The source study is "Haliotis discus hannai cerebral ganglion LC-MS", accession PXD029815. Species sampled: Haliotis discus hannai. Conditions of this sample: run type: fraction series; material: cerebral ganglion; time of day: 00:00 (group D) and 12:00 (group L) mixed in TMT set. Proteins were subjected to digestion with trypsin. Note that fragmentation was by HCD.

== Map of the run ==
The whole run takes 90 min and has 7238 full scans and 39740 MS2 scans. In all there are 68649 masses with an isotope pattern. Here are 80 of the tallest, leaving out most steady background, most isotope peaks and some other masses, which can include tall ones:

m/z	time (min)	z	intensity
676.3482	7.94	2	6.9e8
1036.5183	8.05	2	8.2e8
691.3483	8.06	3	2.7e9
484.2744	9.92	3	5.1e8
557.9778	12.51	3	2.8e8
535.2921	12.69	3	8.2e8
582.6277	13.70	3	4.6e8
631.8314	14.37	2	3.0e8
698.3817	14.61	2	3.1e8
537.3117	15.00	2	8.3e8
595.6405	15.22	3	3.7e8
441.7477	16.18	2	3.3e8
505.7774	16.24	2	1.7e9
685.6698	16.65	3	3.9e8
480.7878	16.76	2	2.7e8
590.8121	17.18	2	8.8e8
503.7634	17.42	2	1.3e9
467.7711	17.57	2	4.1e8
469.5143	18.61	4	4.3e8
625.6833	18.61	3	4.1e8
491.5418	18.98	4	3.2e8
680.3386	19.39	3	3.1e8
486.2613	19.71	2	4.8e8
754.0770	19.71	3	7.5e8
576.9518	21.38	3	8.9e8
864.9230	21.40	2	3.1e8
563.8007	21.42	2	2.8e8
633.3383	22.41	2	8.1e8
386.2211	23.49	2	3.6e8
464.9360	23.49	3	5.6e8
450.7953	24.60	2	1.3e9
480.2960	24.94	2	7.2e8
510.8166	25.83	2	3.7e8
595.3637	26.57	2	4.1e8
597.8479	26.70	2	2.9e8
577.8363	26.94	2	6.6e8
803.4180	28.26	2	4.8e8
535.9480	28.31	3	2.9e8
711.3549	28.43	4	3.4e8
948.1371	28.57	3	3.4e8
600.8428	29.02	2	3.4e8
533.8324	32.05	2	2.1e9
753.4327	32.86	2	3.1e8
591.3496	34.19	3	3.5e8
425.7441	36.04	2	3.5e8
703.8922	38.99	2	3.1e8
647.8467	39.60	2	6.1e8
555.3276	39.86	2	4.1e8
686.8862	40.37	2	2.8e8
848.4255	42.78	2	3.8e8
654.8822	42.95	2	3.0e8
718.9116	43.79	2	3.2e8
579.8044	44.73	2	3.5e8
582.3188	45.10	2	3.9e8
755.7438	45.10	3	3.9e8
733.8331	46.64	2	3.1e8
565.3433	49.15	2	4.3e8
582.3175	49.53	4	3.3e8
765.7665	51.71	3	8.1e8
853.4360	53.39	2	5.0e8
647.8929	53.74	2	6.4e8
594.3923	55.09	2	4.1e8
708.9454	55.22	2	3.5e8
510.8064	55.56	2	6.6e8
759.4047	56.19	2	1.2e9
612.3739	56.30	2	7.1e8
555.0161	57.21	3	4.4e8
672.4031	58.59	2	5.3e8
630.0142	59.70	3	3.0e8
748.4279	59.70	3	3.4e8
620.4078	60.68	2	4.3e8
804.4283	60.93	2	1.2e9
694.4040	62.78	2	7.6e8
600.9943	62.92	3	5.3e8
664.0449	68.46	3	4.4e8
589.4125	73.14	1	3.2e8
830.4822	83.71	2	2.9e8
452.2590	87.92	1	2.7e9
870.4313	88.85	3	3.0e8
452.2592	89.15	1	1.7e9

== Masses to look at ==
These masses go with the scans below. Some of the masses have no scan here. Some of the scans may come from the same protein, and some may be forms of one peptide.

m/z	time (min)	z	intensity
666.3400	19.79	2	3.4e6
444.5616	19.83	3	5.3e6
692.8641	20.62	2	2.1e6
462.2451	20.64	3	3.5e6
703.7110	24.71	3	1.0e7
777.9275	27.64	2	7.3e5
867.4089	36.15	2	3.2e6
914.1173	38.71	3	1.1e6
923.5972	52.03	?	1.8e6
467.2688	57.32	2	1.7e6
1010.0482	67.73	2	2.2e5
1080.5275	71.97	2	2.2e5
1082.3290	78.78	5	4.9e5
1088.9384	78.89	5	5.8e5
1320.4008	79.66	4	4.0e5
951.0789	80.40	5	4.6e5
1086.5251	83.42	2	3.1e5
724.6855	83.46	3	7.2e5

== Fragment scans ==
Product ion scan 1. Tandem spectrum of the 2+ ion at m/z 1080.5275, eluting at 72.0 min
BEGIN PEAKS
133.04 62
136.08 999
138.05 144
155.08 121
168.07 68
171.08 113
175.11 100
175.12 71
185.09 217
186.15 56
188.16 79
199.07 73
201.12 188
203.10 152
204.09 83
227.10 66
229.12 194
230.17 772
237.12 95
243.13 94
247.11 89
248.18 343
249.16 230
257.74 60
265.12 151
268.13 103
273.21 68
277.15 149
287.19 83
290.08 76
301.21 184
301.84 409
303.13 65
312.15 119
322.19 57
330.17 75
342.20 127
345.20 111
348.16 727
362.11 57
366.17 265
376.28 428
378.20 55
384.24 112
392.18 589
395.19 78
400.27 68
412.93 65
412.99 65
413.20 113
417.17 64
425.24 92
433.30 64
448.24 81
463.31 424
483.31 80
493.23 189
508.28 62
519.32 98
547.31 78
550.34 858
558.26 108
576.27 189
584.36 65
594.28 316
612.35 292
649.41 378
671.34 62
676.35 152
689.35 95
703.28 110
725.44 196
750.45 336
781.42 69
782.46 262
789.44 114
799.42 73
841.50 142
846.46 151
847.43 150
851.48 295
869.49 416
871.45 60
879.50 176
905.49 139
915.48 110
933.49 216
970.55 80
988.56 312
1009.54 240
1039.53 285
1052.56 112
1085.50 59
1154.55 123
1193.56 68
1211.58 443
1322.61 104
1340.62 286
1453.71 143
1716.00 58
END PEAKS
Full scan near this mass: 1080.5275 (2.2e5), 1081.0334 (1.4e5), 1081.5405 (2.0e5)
Matches:
- TTYIDILEGDC(+57.02)ETVSSK(+229.16) 90%
What each peak is: immonium Y = 136.08 | y3 = 550.34 | whole tag = 230.17 | b3-H2O = 348.16 | internal YID = 392.18 | y9 = 1211.58 | y1 = 376.28 | y2 = 463.31 | y4 = 649.41 | y5 = 750.45 | b5 = 594.28 | y10 = 1340.62 | y7 = 1039.53 | b3 = 366.17 | b2-H2O = 185.09 | internal TYID = 493.23 | b5-H2O = 576.27 | y6 = 879.50 | b2 = 203.10 | y11 = 1453.71 | internal IDI = 342.20 | y8 = 1154.55 | internal ETV-H2O = 312.15 | y10-H2O = 1322.61 | a2 = 175.11 | b6-H2O = 689.35 | internal ETV = 330.17 | y9-H2O = 1193.56 | immonium C(cam) = 133.04 | internal TYI = 378.20

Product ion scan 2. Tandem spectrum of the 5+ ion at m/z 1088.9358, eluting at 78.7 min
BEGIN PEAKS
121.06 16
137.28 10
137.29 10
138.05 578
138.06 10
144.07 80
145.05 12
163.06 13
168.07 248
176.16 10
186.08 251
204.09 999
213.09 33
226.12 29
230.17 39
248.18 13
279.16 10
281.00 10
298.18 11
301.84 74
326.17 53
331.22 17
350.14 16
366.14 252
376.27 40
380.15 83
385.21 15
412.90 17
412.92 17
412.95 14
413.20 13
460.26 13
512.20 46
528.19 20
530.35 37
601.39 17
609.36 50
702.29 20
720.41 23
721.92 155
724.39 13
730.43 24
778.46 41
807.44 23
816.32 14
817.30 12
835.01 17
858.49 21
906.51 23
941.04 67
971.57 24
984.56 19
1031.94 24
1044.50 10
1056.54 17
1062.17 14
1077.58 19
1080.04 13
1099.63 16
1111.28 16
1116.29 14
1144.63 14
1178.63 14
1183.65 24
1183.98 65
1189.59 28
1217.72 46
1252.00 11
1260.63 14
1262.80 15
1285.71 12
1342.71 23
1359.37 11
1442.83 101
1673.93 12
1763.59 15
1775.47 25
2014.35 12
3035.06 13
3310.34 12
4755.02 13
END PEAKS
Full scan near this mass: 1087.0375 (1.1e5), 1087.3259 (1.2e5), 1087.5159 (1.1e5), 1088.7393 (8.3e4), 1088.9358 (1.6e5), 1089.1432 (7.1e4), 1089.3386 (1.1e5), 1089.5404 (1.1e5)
Matches:
- (+229.16)-TELFSVNGTSLSPDILPQPTVAYRPGK(+229.16) carrying about 2093 Da of N-glycan of unsettled composition, taking the precursor as the M+2 isotope peak 90%
What each peak is: HexNAc = 204.09 | HexNAc fragment = 138.05 | HexHexNAc = 366.14 | HexNAc-H2O = 186.08 | HexNAc-2H2O = 168.07 | y11++ = 721.92 | y11 = 1442.83 | HexNAc fragment = 144.07 | y15++ = 941.04 | Y1+++ isotope = 1183.98 | internal PDI = 326.17 | y9++ = 609.36 | y9 = 1217.72 | HexHexNAcFuc = 512.20 | y12++ = 778.46 | y1 = 376.27 | whole tag = 230.17 | y3 = 530.35 | internal PD = 213.09 | internal PQ = 226.12 | Y1+++ = 1183.65 | b6 = 906.51 | b4 = 720.41 | b5 = 807.44 | Hex2HexNAc = 528.19 | y16++ = 984.56 | b8 = 1077.58 | y13++ = 835.01 | b1 = 331.22 | internal SLSP = 385.21 | b9 = 1178.63 | b2 = 460.26 | internal LSPD = 413.20 | internal LSP = 298.18 | Y4+++ = 1359.37

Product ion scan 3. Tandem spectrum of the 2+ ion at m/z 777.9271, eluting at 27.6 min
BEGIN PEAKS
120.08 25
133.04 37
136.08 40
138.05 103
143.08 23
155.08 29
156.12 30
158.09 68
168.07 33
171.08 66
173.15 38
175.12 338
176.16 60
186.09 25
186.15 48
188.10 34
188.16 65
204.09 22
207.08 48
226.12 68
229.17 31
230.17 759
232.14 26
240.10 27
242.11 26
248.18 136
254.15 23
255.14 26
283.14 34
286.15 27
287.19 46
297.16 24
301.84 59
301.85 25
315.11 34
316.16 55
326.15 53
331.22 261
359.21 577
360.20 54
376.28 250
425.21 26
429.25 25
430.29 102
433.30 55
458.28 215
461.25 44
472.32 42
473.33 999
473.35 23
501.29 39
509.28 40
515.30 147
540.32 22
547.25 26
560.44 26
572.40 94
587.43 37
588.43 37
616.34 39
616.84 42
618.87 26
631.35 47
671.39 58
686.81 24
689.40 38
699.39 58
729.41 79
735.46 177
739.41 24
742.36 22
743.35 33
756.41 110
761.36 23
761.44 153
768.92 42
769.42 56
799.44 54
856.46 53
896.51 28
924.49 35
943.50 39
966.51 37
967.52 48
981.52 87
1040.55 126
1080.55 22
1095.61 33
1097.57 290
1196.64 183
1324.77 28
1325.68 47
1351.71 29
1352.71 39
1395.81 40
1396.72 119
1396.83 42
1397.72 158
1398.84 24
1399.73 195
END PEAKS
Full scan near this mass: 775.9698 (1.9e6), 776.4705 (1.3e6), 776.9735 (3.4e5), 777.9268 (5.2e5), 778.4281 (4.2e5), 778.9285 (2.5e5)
Matches:
- (+229.16)-EVGPSGPAGLTGQR 99%
What each peak is: whole tag = 230.17 | b1 = 359.21 | y1 = 175.12 | y12 = 1097.57 | a1 = 331.22 | b2 = 458.28 | y13 = 1196.64 | b3 = 515.30 | y11 = 1040.55 | b6 = 756.41 | a2 = 430.29 | b9 = 981.52 | y1-NH3 = 158.09 | internal GPA = 226.12 | a5 = 671.39 | b5 = 699.39 | parent-H2O++ isotope = 769.42 | y3 = 360.20 | y8 = 799.44 | y9 = 856.46 | y6 = 631.35 | y4 = 461.25 | parent-H2O++ = 768.92 | y10 = 943.50 | b8 = 924.49 | internal GPAG = 283.14 | a8 = 896.51 | y2-NH3 = 286.15 | internal GPS = 242.11 | internal VGP = 254.15 | y12-NH3 = 1080.55

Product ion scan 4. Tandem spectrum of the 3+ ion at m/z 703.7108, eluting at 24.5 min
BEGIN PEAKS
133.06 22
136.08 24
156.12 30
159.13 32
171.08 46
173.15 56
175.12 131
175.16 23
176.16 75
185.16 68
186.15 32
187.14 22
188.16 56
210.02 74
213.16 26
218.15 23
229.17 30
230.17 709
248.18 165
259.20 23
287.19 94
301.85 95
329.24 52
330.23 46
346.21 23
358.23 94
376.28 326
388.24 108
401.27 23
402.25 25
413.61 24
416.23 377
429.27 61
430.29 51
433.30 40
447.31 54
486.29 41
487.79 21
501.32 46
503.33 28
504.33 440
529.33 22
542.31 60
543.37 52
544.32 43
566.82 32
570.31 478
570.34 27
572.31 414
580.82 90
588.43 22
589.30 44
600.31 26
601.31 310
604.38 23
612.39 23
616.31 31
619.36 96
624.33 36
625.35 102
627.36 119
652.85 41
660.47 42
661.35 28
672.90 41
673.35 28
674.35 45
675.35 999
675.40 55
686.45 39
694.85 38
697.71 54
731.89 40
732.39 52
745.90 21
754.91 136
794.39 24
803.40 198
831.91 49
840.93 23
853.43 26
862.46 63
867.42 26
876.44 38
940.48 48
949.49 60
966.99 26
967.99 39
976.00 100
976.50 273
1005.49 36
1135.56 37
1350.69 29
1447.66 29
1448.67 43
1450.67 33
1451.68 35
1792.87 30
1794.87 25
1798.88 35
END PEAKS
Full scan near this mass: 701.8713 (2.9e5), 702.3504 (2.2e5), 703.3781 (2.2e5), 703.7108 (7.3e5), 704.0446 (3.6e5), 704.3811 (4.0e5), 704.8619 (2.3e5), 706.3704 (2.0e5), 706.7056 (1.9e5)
Matches: unknown

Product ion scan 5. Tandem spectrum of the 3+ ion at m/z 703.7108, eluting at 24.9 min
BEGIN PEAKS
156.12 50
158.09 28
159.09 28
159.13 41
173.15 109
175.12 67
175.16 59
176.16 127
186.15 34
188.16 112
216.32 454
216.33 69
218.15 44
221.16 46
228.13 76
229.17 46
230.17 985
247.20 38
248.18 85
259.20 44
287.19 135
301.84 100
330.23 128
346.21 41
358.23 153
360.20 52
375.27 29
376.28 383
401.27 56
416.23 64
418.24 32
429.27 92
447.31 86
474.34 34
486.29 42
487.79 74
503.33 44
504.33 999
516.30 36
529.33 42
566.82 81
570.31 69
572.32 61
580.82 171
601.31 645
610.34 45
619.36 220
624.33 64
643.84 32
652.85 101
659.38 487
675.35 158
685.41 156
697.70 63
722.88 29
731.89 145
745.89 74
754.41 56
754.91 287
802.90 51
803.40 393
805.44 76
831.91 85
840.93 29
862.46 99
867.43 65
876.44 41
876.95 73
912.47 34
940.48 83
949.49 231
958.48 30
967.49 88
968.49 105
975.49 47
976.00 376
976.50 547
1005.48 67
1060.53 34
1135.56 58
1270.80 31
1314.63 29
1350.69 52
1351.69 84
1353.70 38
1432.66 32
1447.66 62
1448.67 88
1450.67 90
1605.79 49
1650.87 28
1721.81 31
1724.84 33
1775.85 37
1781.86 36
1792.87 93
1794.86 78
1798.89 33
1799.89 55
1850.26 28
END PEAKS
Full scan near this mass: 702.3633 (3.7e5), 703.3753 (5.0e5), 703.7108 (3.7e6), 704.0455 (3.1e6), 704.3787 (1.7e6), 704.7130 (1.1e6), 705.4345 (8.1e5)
Matches: not identified

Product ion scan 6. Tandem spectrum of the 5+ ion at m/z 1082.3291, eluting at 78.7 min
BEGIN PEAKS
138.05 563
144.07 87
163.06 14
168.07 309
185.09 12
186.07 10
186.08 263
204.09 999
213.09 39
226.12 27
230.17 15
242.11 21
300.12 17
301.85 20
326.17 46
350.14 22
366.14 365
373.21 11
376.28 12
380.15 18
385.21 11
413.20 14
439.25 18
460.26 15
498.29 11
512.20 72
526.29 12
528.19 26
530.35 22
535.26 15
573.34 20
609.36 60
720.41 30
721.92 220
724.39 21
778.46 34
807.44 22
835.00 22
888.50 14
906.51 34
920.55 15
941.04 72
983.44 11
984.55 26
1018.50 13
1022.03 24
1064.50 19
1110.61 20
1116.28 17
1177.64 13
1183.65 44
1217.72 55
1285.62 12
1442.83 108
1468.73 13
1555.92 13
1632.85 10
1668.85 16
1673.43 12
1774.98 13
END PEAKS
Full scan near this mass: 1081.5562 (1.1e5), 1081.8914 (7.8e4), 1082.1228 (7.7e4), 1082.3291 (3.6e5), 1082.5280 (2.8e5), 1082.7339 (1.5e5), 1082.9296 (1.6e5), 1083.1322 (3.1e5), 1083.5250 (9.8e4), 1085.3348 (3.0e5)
Matches:
- (+229.16)-TELFSVNGTSLSPDILPQPTVAYRPGK(+229.16) plus an N-glycan near 2061 Da; its composition is open, taking the precursor as the M+1 isotope peak 90%
What each peak is: HexNAc = 204.09 | HexNAc fragment = 138.05 | HexHexNAc = 366.14 | HexNAc-2H2O = 168.07 | HexNAc-H2O = 186.08 | y11++ = 721.92 | y11 = 1442.83 | HexNAc fragment = 144.07 | HexHexNAcFuc = 512.20 | y15++ = 941.04 | y9++ = 609.36 | y9 = 1217.72 | internal PDI = 326.17 | Y1+++ = 1183.65 | internal PD = 213.09 | y12++ = 778.46 | b6 = 906.51 | b4 = 720.41 | internal PQ = 226.12 | y16++ = 984.55 | Hex2HexNAc = 528.19 | y3 = 530.35 | b5 = 807.44 | y13++ = 835.00 | b3 = 573.34 | internal PDIL = 439.25 | internal SPD = 300.12 | b2 = 460.26 | whole tag = 230.17 | y6 = 920.55 | b6-H2O = 888.50 | internal LSPD = 413.20 | y12 = 1555.92 | Y0++ = 1673.43 | internal SP = 185.09 | y1 = 376.28 | internal SLSP = 385.21

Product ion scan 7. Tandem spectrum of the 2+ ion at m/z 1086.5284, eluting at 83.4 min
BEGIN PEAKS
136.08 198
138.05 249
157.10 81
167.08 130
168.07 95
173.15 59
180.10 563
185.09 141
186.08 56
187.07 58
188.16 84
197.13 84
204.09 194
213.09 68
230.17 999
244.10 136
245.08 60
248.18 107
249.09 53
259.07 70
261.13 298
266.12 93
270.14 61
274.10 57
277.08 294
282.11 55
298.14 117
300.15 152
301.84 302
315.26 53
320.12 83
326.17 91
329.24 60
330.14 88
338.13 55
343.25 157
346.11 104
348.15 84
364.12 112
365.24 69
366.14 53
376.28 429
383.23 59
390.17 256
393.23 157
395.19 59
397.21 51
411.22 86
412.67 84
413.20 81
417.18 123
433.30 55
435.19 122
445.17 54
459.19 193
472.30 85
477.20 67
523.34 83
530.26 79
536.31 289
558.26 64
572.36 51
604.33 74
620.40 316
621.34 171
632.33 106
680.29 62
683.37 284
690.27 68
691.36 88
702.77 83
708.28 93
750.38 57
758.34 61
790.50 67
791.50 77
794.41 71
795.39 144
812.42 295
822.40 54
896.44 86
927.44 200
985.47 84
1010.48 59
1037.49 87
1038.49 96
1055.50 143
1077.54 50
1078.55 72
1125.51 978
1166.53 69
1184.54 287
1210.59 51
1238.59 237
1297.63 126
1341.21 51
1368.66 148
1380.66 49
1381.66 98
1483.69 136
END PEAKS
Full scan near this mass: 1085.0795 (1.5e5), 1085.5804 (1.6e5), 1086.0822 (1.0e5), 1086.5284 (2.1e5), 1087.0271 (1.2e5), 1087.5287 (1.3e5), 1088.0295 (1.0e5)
Matches:
- LM(+15.99)ESVLDALEQDEFC(+57.02)K(+229.16) 99%
What each peak is: whole tag = 230.17 | y1 = 376.28 | b2 = 261.13 | y4 = 812.42 | y2 = 536.31 | y7 = 1184.54 | y3 = 683.37 | b3 = 390.17 | y5 = 927.44 | b4-H2O = 459.19 | internal LDA = 300.15 | y9 = 1368.66 | y4-NH3 = 795.39 | y6 = 1055.50 | y10 = 1483.69 | y8 = 1297.63 | internal M(+15.99)ES = 364.12 | internal M(+15.99)ES-H2O = 346.11 | y6-H2O isotope = 1038.49 | b3-CH4SO = 326.17 | y6-H2O = 1037.49 | b2-CH4SO = 197.13 | b4-CH4SO = 413.20 | y4-H2O = 794.41 | y7-H2O = 1166.53 | b4 = 477.20 | b5-H2O = 558.26

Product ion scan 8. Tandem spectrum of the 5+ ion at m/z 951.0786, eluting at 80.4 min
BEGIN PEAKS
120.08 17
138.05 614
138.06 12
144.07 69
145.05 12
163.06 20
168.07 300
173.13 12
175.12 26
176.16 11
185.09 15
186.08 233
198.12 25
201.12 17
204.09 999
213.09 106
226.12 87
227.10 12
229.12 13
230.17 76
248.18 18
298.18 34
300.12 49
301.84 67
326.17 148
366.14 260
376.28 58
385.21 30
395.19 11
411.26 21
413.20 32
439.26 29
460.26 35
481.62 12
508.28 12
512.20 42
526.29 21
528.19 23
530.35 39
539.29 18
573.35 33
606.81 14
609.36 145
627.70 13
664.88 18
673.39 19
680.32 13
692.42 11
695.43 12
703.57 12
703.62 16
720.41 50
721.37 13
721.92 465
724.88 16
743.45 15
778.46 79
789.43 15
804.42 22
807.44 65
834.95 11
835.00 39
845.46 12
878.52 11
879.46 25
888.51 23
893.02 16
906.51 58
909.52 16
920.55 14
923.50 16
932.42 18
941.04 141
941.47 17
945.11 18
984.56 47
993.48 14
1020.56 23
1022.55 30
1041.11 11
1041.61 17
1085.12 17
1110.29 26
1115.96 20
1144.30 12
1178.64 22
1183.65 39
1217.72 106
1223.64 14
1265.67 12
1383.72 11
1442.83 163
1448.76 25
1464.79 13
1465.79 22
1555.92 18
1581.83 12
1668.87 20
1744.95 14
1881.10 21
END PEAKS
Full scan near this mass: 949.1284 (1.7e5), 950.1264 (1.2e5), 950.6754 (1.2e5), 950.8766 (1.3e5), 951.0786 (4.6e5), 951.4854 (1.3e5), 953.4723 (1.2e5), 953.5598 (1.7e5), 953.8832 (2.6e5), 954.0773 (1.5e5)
Matches:
- (+229.16)-TELFSVN(+1403.51)GTSLSPDILPQPTVAYRPGK(+229.16) at M+2 90%
What each peak is: HexNAc = 204.09 | HexNAc fragment = 138.05 | y11++ = 721.92 | HexNAc-2H2O = 168.07 | HexHexNAc = 366.14 | HexNAc-H2O = 186.08 | y11 = 1442.83 | internal PDI = 326.17 | y9++ = 609.36 | y15++ = 941.04 | y9 = 1217.72 | internal PD = 213.09 | internal PQ = 226.12 | y12++ = 778.46 | whole tag = 230.17 | HexNAc fragment = 144.07 | b5 = 807.44 | b6 = 906.51 | y1 = 376.28 | b4 = 720.41 | internal SPD = 300.12 | y16++ = 984.56 | HexHexNAcFuc = 512.20 | Y1+++ = 1183.65 | y3 = 530.35 | y13++ = 835.00 | b2 = 460.26 | internal LSP = 298.18 | b3 = 573.35 | internal LSPD = 413.20 | internal SLSP = 385.21 | internal PDIL = 439.26 | internal PQ-CO = 198.12 | b12-NH3 = 1448.76 | Hex2HexNAc = 528.19 | b7 = 1020.56 | b6-H2O = 888.51 | b9 = 1178.64 | b12 = 1465.79 | y15 = 1881.10 | Y0+++ = 1115.96 | y10++ = 673.39 | y10-NH3++ = 664.88 | y12 = 1555.92 | y17++ isotope = 1041.61 | internal SL = 201.12 | immonium F = 120.08 | b5-H2O = 789.43 | internal SP = 185.09 | y6 = 920.55 | y15+++ = 627.70 | internal DI = 229.12 | b10 = 1265.67 | y11+++ = 481.62 | internal SL-CO = 173.13 | a4 = 692.42 | a6 = 878.52 | y17++ = 1041.11

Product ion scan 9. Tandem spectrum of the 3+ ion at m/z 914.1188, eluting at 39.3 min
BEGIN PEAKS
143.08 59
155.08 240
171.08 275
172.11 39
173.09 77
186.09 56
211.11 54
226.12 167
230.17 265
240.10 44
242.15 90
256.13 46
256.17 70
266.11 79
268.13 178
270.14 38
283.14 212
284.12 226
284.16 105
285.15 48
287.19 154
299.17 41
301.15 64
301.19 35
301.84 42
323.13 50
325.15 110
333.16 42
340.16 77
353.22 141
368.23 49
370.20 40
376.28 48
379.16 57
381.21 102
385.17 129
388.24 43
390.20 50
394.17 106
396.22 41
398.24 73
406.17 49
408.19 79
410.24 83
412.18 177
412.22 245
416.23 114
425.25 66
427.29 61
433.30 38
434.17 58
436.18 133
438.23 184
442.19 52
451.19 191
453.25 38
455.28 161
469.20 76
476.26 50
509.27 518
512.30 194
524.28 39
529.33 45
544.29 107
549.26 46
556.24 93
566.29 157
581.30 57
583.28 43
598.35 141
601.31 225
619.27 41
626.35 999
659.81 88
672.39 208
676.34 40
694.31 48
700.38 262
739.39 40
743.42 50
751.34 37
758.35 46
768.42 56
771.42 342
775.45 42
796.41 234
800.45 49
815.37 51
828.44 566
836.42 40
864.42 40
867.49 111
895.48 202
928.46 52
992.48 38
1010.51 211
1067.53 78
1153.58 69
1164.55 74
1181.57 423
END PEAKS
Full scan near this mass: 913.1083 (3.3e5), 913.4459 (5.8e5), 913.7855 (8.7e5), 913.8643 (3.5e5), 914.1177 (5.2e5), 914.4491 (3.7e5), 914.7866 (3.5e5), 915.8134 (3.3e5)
Matches:
- (+229.16)-GPSGDDGLTGPAGPSGPPGPPGPPGYGPV 40%
What each peak is: whole tag = 230.17 | b1 = 287.19 | b8 = 928.46 | b7 = 815.37 | b6 = 758.35

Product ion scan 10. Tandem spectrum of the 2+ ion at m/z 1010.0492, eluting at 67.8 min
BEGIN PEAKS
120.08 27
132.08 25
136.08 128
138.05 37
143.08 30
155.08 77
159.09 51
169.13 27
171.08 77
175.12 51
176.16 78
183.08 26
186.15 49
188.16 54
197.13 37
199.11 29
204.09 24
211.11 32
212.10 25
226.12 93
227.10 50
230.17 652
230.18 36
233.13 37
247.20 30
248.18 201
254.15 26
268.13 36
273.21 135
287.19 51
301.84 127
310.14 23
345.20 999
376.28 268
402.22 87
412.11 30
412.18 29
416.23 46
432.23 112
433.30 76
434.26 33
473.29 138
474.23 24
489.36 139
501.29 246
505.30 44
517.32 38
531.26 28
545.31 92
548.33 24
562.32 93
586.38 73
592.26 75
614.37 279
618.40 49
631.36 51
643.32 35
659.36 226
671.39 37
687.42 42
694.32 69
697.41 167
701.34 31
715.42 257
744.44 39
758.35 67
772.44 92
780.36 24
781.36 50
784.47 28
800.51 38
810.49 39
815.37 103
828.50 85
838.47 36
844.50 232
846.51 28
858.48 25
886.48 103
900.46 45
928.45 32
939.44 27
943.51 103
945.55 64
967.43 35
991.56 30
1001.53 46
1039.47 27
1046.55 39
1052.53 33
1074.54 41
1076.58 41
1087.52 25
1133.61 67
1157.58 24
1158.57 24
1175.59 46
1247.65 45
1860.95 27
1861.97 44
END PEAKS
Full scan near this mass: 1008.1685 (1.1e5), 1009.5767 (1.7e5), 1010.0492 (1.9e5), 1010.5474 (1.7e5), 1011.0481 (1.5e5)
Matches:
- (+229.16)-DSLNLNGMTPEELK(+229.16) 99%
What each peak is: b1 = 345.20 | whole tag = 230.17 | y1 = 376.28 | y5 = 844.50 | b4 = 659.36 | y2 = 489.36 | b2 = 432.23 | b7 = 943.51 | b6 = 886.48 | b5 = 772.44 | b3 = 545.31 | y8 = 1133.61 | y6 = 945.55 | a4 = 631.36 | y3 = 618.40 | b9 = 1175.59 | parent-NH3++ = 1001.53 | y9 = 1247.65 | b8 = 1074.54 | y7 = 1076.58 | a8 = 1046.55 | a5 = 744.44 | a3 = 517.32 | a6 = 858.48 | b9-H2O = 1157.58 | b9-NH3 = 1158.57

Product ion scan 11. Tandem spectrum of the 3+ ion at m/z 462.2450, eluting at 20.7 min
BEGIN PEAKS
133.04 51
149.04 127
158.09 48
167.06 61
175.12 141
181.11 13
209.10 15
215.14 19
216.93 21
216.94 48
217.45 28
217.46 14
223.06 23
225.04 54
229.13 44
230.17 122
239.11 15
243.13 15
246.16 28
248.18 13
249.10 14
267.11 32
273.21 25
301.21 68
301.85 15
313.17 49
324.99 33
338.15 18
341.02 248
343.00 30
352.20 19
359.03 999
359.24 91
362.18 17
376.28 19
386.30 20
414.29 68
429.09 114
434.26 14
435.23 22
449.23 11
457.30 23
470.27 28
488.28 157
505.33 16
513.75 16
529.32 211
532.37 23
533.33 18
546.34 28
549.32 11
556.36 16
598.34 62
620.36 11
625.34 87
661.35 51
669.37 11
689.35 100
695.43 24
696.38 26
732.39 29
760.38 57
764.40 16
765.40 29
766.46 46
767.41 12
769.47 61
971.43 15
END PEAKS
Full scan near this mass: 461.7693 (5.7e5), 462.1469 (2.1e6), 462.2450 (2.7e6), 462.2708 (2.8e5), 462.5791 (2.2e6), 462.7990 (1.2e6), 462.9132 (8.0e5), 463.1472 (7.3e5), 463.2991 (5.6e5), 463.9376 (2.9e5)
Matches:
- (+229.16)-AIDC(+57.02)AHELAR 99%
What each peak is: b3 = 529.32 | y4 = 488.28 | y1 = 175.12 | whole tag = 230.17 | b4 = 689.35 | y3 = 359.24 | y5 = 625.34 | b1 = 301.21 | b2 = 414.29 | b5 = 760.38 | a4 = 661.35 | immonium C(cam) = 133.04 | y5++ = 313.17 | y1-NH3 = 158.09 | y2-NH3 = 229.13 | a5 = 732.39 | y2 = 246.16 | y4-H2O = 470.27 | y6 = 696.38 | a1 = 273.21 | a2 = 386.30 | internal AHE = 338.15 | b7++ = 513.75 | y8 = 971.43 | b6++ = 449.23

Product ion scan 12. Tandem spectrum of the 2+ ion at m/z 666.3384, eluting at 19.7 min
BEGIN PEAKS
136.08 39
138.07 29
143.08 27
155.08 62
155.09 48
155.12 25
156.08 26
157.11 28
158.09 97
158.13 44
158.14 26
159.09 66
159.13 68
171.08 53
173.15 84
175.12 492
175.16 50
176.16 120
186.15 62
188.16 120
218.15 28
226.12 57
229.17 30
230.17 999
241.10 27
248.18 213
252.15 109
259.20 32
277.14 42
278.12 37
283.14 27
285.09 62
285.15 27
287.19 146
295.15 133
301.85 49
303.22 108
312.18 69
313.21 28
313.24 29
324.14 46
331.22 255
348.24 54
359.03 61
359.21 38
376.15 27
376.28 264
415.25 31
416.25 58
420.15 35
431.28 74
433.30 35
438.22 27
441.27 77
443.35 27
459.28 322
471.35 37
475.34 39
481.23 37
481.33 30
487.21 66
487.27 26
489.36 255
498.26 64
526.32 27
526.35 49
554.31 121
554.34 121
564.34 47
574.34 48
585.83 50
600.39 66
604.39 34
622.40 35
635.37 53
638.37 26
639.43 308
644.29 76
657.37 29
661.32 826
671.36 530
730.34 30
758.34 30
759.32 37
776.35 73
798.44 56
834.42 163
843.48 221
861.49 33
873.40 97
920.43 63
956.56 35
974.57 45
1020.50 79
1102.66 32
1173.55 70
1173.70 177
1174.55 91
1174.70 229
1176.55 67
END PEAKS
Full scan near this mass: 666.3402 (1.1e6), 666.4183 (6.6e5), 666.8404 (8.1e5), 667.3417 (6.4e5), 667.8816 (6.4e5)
Matches:
- (+229.16)-TQPN(+0.98)YWHR 99%
What each peak is: whole tag = 230.17 | y4 = 661.32 | b4 = 671.36 | y1 = 175.12 | b2 = 459.28 | b1 = 331.22 | b5 = 834.42 | y2-NH3 = 295.15 | a1 = 303.22 | y1-NH3 = 158.09 | y6 = 873.40 | b6 = 1020.50 | b2-H2O = 441.27 | y4-NH3 = 644.29 | a2 = 431.28 | y5 = 776.35 | y2 = 312.18 | internal YWH = 487.21 | immonium W = 159.09 | y3 = 498.26 | immonium Y = 136.08 | y5-NH3 = 759.32 | y3-NH3 = 481.23 | y1-H2O = 157.11 | internal PN(+0.98)Y = 376.15

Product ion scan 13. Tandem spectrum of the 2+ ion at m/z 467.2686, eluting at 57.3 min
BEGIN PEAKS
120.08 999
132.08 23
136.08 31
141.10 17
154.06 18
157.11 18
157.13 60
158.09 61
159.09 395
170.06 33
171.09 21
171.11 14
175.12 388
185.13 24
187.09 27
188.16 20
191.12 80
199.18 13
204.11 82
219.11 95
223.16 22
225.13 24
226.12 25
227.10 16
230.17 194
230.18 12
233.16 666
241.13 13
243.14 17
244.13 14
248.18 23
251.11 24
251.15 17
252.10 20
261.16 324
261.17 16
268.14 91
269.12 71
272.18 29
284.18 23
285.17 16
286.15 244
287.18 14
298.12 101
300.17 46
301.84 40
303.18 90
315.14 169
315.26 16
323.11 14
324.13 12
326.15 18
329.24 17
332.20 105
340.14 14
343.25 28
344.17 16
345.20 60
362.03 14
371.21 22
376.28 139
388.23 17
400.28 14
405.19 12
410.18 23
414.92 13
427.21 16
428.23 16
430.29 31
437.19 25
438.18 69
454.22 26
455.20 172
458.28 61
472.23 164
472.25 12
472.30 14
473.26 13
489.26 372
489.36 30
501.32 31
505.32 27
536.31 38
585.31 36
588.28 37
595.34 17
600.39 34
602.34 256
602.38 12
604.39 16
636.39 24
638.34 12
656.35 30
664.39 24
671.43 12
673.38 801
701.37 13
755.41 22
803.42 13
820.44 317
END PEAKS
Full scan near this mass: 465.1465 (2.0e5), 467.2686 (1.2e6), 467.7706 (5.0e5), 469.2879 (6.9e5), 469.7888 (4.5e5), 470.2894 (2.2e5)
Matches:
- IFAIWQR 99%
What each peak is: immonium F = 120.08 | y5 = 673.38 | a2 = 233.16 | immonium W = 159.09 | y1 = 175.12 | y3 = 489.26 | b2 = 261.16 | y6 = 820.44 | y4 = 602.34 | y2-NH3 = 286.15 | internal WQ = 315.14 | y3-NH3 = 472.23 | b3 = 332.20 | internal FA = 219.11 | y2 = 303.18 | internal FA-CO = 191.12 | y1-NH3 = 158.09 | internal AI-CO = 157.13 | internal IW = 300.17 | y4-NH3 = 585.31 | y5-NH3 = 656.35 | internal IW-CO = 272.18 | internal AI = 185.13 | internal AIW = 371.21 | y1-H2O = 157.11 | y2-H2O = 285.17 | internal IWQ = 428.23 | y6-NH3 = 803.42

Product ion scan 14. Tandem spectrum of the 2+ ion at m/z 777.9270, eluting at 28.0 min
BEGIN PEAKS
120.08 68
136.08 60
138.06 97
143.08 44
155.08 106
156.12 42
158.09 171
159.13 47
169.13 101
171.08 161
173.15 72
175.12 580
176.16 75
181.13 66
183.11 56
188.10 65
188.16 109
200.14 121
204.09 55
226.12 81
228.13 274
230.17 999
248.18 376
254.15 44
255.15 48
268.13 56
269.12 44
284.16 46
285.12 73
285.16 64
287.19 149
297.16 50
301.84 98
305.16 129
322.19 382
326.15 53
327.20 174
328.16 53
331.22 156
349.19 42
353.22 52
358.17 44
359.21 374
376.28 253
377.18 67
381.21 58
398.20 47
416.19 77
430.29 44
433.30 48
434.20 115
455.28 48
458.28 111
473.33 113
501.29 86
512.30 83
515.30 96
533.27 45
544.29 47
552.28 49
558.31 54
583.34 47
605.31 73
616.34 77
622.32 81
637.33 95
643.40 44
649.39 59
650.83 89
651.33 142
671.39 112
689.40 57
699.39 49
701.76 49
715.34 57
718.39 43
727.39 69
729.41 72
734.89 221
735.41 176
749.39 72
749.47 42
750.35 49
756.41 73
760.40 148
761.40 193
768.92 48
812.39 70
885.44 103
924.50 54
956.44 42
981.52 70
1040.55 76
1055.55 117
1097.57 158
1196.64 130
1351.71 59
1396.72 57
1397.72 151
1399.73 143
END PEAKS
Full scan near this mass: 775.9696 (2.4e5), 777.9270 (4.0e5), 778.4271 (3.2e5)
Same precursor as scan 3 and at about the same time. Shared peaks include scan 3's b5, b6, b8, b9, y1, y11, y12 and y13.
Matches:
- (+229.16)-EVGPSGPAGLTGQR 99%
What each peak is: whole tag = 230.17 | y1 = 175.12 | b1 = 359.21 | y1-NH3 = 158.09 | y12 = 1097.57 | a1 = 331.22 | y13 = 1196.64 | a5 = 671.39 | b2 = 458.28 | b3 = 515.30 | internal GPA = 226.12 | y11 = 1040.55 | b6 = 756.41 | b9 = 981.52 | b8 = 924.50 | b5 = 699.39 | parent-H2O++ = 768.92 | a2 = 430.29 | internal VGP = 254.15

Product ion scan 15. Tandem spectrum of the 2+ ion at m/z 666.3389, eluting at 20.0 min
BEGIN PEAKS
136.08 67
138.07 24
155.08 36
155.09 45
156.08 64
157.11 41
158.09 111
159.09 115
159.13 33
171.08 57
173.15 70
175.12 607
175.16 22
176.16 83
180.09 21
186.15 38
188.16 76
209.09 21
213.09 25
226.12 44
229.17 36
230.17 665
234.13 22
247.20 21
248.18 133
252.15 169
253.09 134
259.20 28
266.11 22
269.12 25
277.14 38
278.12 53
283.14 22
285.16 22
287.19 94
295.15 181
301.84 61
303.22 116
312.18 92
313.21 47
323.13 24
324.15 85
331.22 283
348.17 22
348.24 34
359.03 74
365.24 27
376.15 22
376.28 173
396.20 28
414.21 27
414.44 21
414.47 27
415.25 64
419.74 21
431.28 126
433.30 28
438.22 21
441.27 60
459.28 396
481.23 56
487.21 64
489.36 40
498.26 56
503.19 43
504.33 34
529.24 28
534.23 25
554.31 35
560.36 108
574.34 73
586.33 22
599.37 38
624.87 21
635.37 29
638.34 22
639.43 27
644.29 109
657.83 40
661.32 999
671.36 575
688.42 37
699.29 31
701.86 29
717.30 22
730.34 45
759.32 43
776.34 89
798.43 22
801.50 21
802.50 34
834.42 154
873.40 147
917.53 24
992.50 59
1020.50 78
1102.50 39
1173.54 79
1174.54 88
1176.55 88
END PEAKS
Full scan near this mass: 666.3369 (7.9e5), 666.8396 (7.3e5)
The same precursor as scan 12 and at about the same time. The peaks in common include scan 12's b5, b6, y1, y2, y3, y4, y5 and y6.
Matches:
- (+229.16)-TQPN(+0.98)YWHR 99%
What each peak is: y4 = 661.32 | whole tag = 230.17 | y1 = 175.12 | b4 = 671.36 | b2 = 459.28 | b1 = 331.22 | y2-NH3 = 295.15 | b5 = 834.42 | y6 = 873.40 | a2 = 431.28 | a1 = 303.22 | immonium W = 159.09 | y1-NH3 = 158.09 | y4-NH3 = 644.29 | y2 = 312.18 | y5 = 776.34 | internal WH = 324.15 | b6 = 1020.50 | immonium Y = 136.08 | internal YWH = 487.21 | b2-H2O = 441.27 | a6 = 992.50 | y3-NH3 = 481.23 | y3 = 498.26 | internal QP = 226.12 | y5-NH3 = 759.32 | y1-H2O = 157.11 | parent-NH3++ = 657.83 | internal PN(+0.98)YWH = 699.29 | internal PN(+0.98) = 213.09 | internal PN(+0.98)Y = 376.15

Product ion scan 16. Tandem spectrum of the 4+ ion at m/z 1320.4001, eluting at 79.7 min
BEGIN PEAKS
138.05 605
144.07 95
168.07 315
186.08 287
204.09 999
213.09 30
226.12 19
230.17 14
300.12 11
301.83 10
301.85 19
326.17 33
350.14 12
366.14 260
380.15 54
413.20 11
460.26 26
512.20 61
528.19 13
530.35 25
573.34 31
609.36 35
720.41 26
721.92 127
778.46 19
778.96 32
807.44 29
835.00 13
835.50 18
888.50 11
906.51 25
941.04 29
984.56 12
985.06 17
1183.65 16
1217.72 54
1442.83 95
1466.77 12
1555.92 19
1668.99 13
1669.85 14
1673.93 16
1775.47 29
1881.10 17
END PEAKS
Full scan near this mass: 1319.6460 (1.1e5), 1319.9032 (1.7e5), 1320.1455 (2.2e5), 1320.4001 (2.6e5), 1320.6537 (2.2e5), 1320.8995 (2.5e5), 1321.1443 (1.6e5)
Matches: no reliable match

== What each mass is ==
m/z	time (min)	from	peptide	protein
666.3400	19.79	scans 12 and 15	(+229.16)-TQPN(+0.98)YWHR	Hemocyanin type 1 (A0A7R6RYX0)
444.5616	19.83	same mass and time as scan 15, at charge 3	(+229.16)-TQPN(+0.98)YWHR	Hemocyanin type 1 (A0A7R6RYX0)
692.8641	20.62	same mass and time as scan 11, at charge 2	(+229.16)-AIDC(+57.02)AHELAR	Hemocyanin type 1 (A0A7R6RYX0)
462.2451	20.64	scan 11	(+229.16)-AIDC(+57.02)AHELAR	Hemocyanin type 1 (A0A7R6RYX0)
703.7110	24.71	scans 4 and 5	unlabelled	-
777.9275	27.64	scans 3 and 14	(+229.16)-EVGPSGPAGLTGQR	Type I collagen (A0A3G1ZIU1)
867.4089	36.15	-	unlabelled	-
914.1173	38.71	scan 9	(+229.16)-GPSGDDGLTGPAGPSGPPGPPGPPGYGPV (only a guess)	Type I collagen (A0A3G1ZIU1), if the peptide is right
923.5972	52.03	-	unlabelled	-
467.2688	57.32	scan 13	IFAIWQR	Hemocyanin type 1 (A0A7R6RYX0)
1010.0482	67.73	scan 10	(+229.16)-DSLNLNGMTPEELK(+229.16)	Hemocyanin type 1 (A0A7R6RYX0)
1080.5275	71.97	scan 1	TTYIDILEGDC(+57.02)ETVSSK(+229.16)	Type I collagen (A0A3G1ZIU1)
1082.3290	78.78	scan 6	(+229.16)-TELFSVNGTSLSPDILPQPTVAYRPGK(+229.16) with an N-glycan of about 2061 Da, composition not settled, taking the precursor as the M+1 isotope peak	Hemocyanin type 1 (A0A7R6RYX0)
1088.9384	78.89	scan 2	(+229.16)-TELFSVNGTSLSPDILPQPTVAYRPGK(+229.16) with an N-glycan of about 2093 Da, composition not settled, taking the precursor as the M+2 isotope peak	Hemocyanin type 1 (A0A7R6RYX0)
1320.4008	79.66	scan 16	unlabelled	-
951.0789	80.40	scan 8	(+229.16)-TELFSVN(+1403.51)GTSLSPDILPQPTVAYRPGK(+229.16) at M+2	Hemocyanin type 1 (A0A7R6RYX0)
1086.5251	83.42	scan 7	LM(+15.99)ESVLDALEQDEFC(+57.02)K(+229.16)	Hemocyanin type 1 (A0A7R6RYX0)
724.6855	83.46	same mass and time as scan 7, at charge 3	LM(+15.99)ESVLDALEQDEFC(+57.02)K(+229.16)	Hemocyanin type 1 (A0A7R6RYX0)

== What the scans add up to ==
- Scans 1, 3 and 14: 2 peptides of Type I collagen (A0A3G1ZIU1, Haliotis discus). These scans cover residues 1007-1020 and 1316-1332 of its 1378 residues. Scan 9 may belong here too.
- Scans 2, 6, 7, 8, 10, 11, 12, 13 and 15: 6 peptides of Hemocyanin type 1 (A0A7R6RYX0, Haliotis discus). These scans cover residues 135-142, 172-187, 233-239, 250-259, 295-308 and 398-424 of its 3420 residues.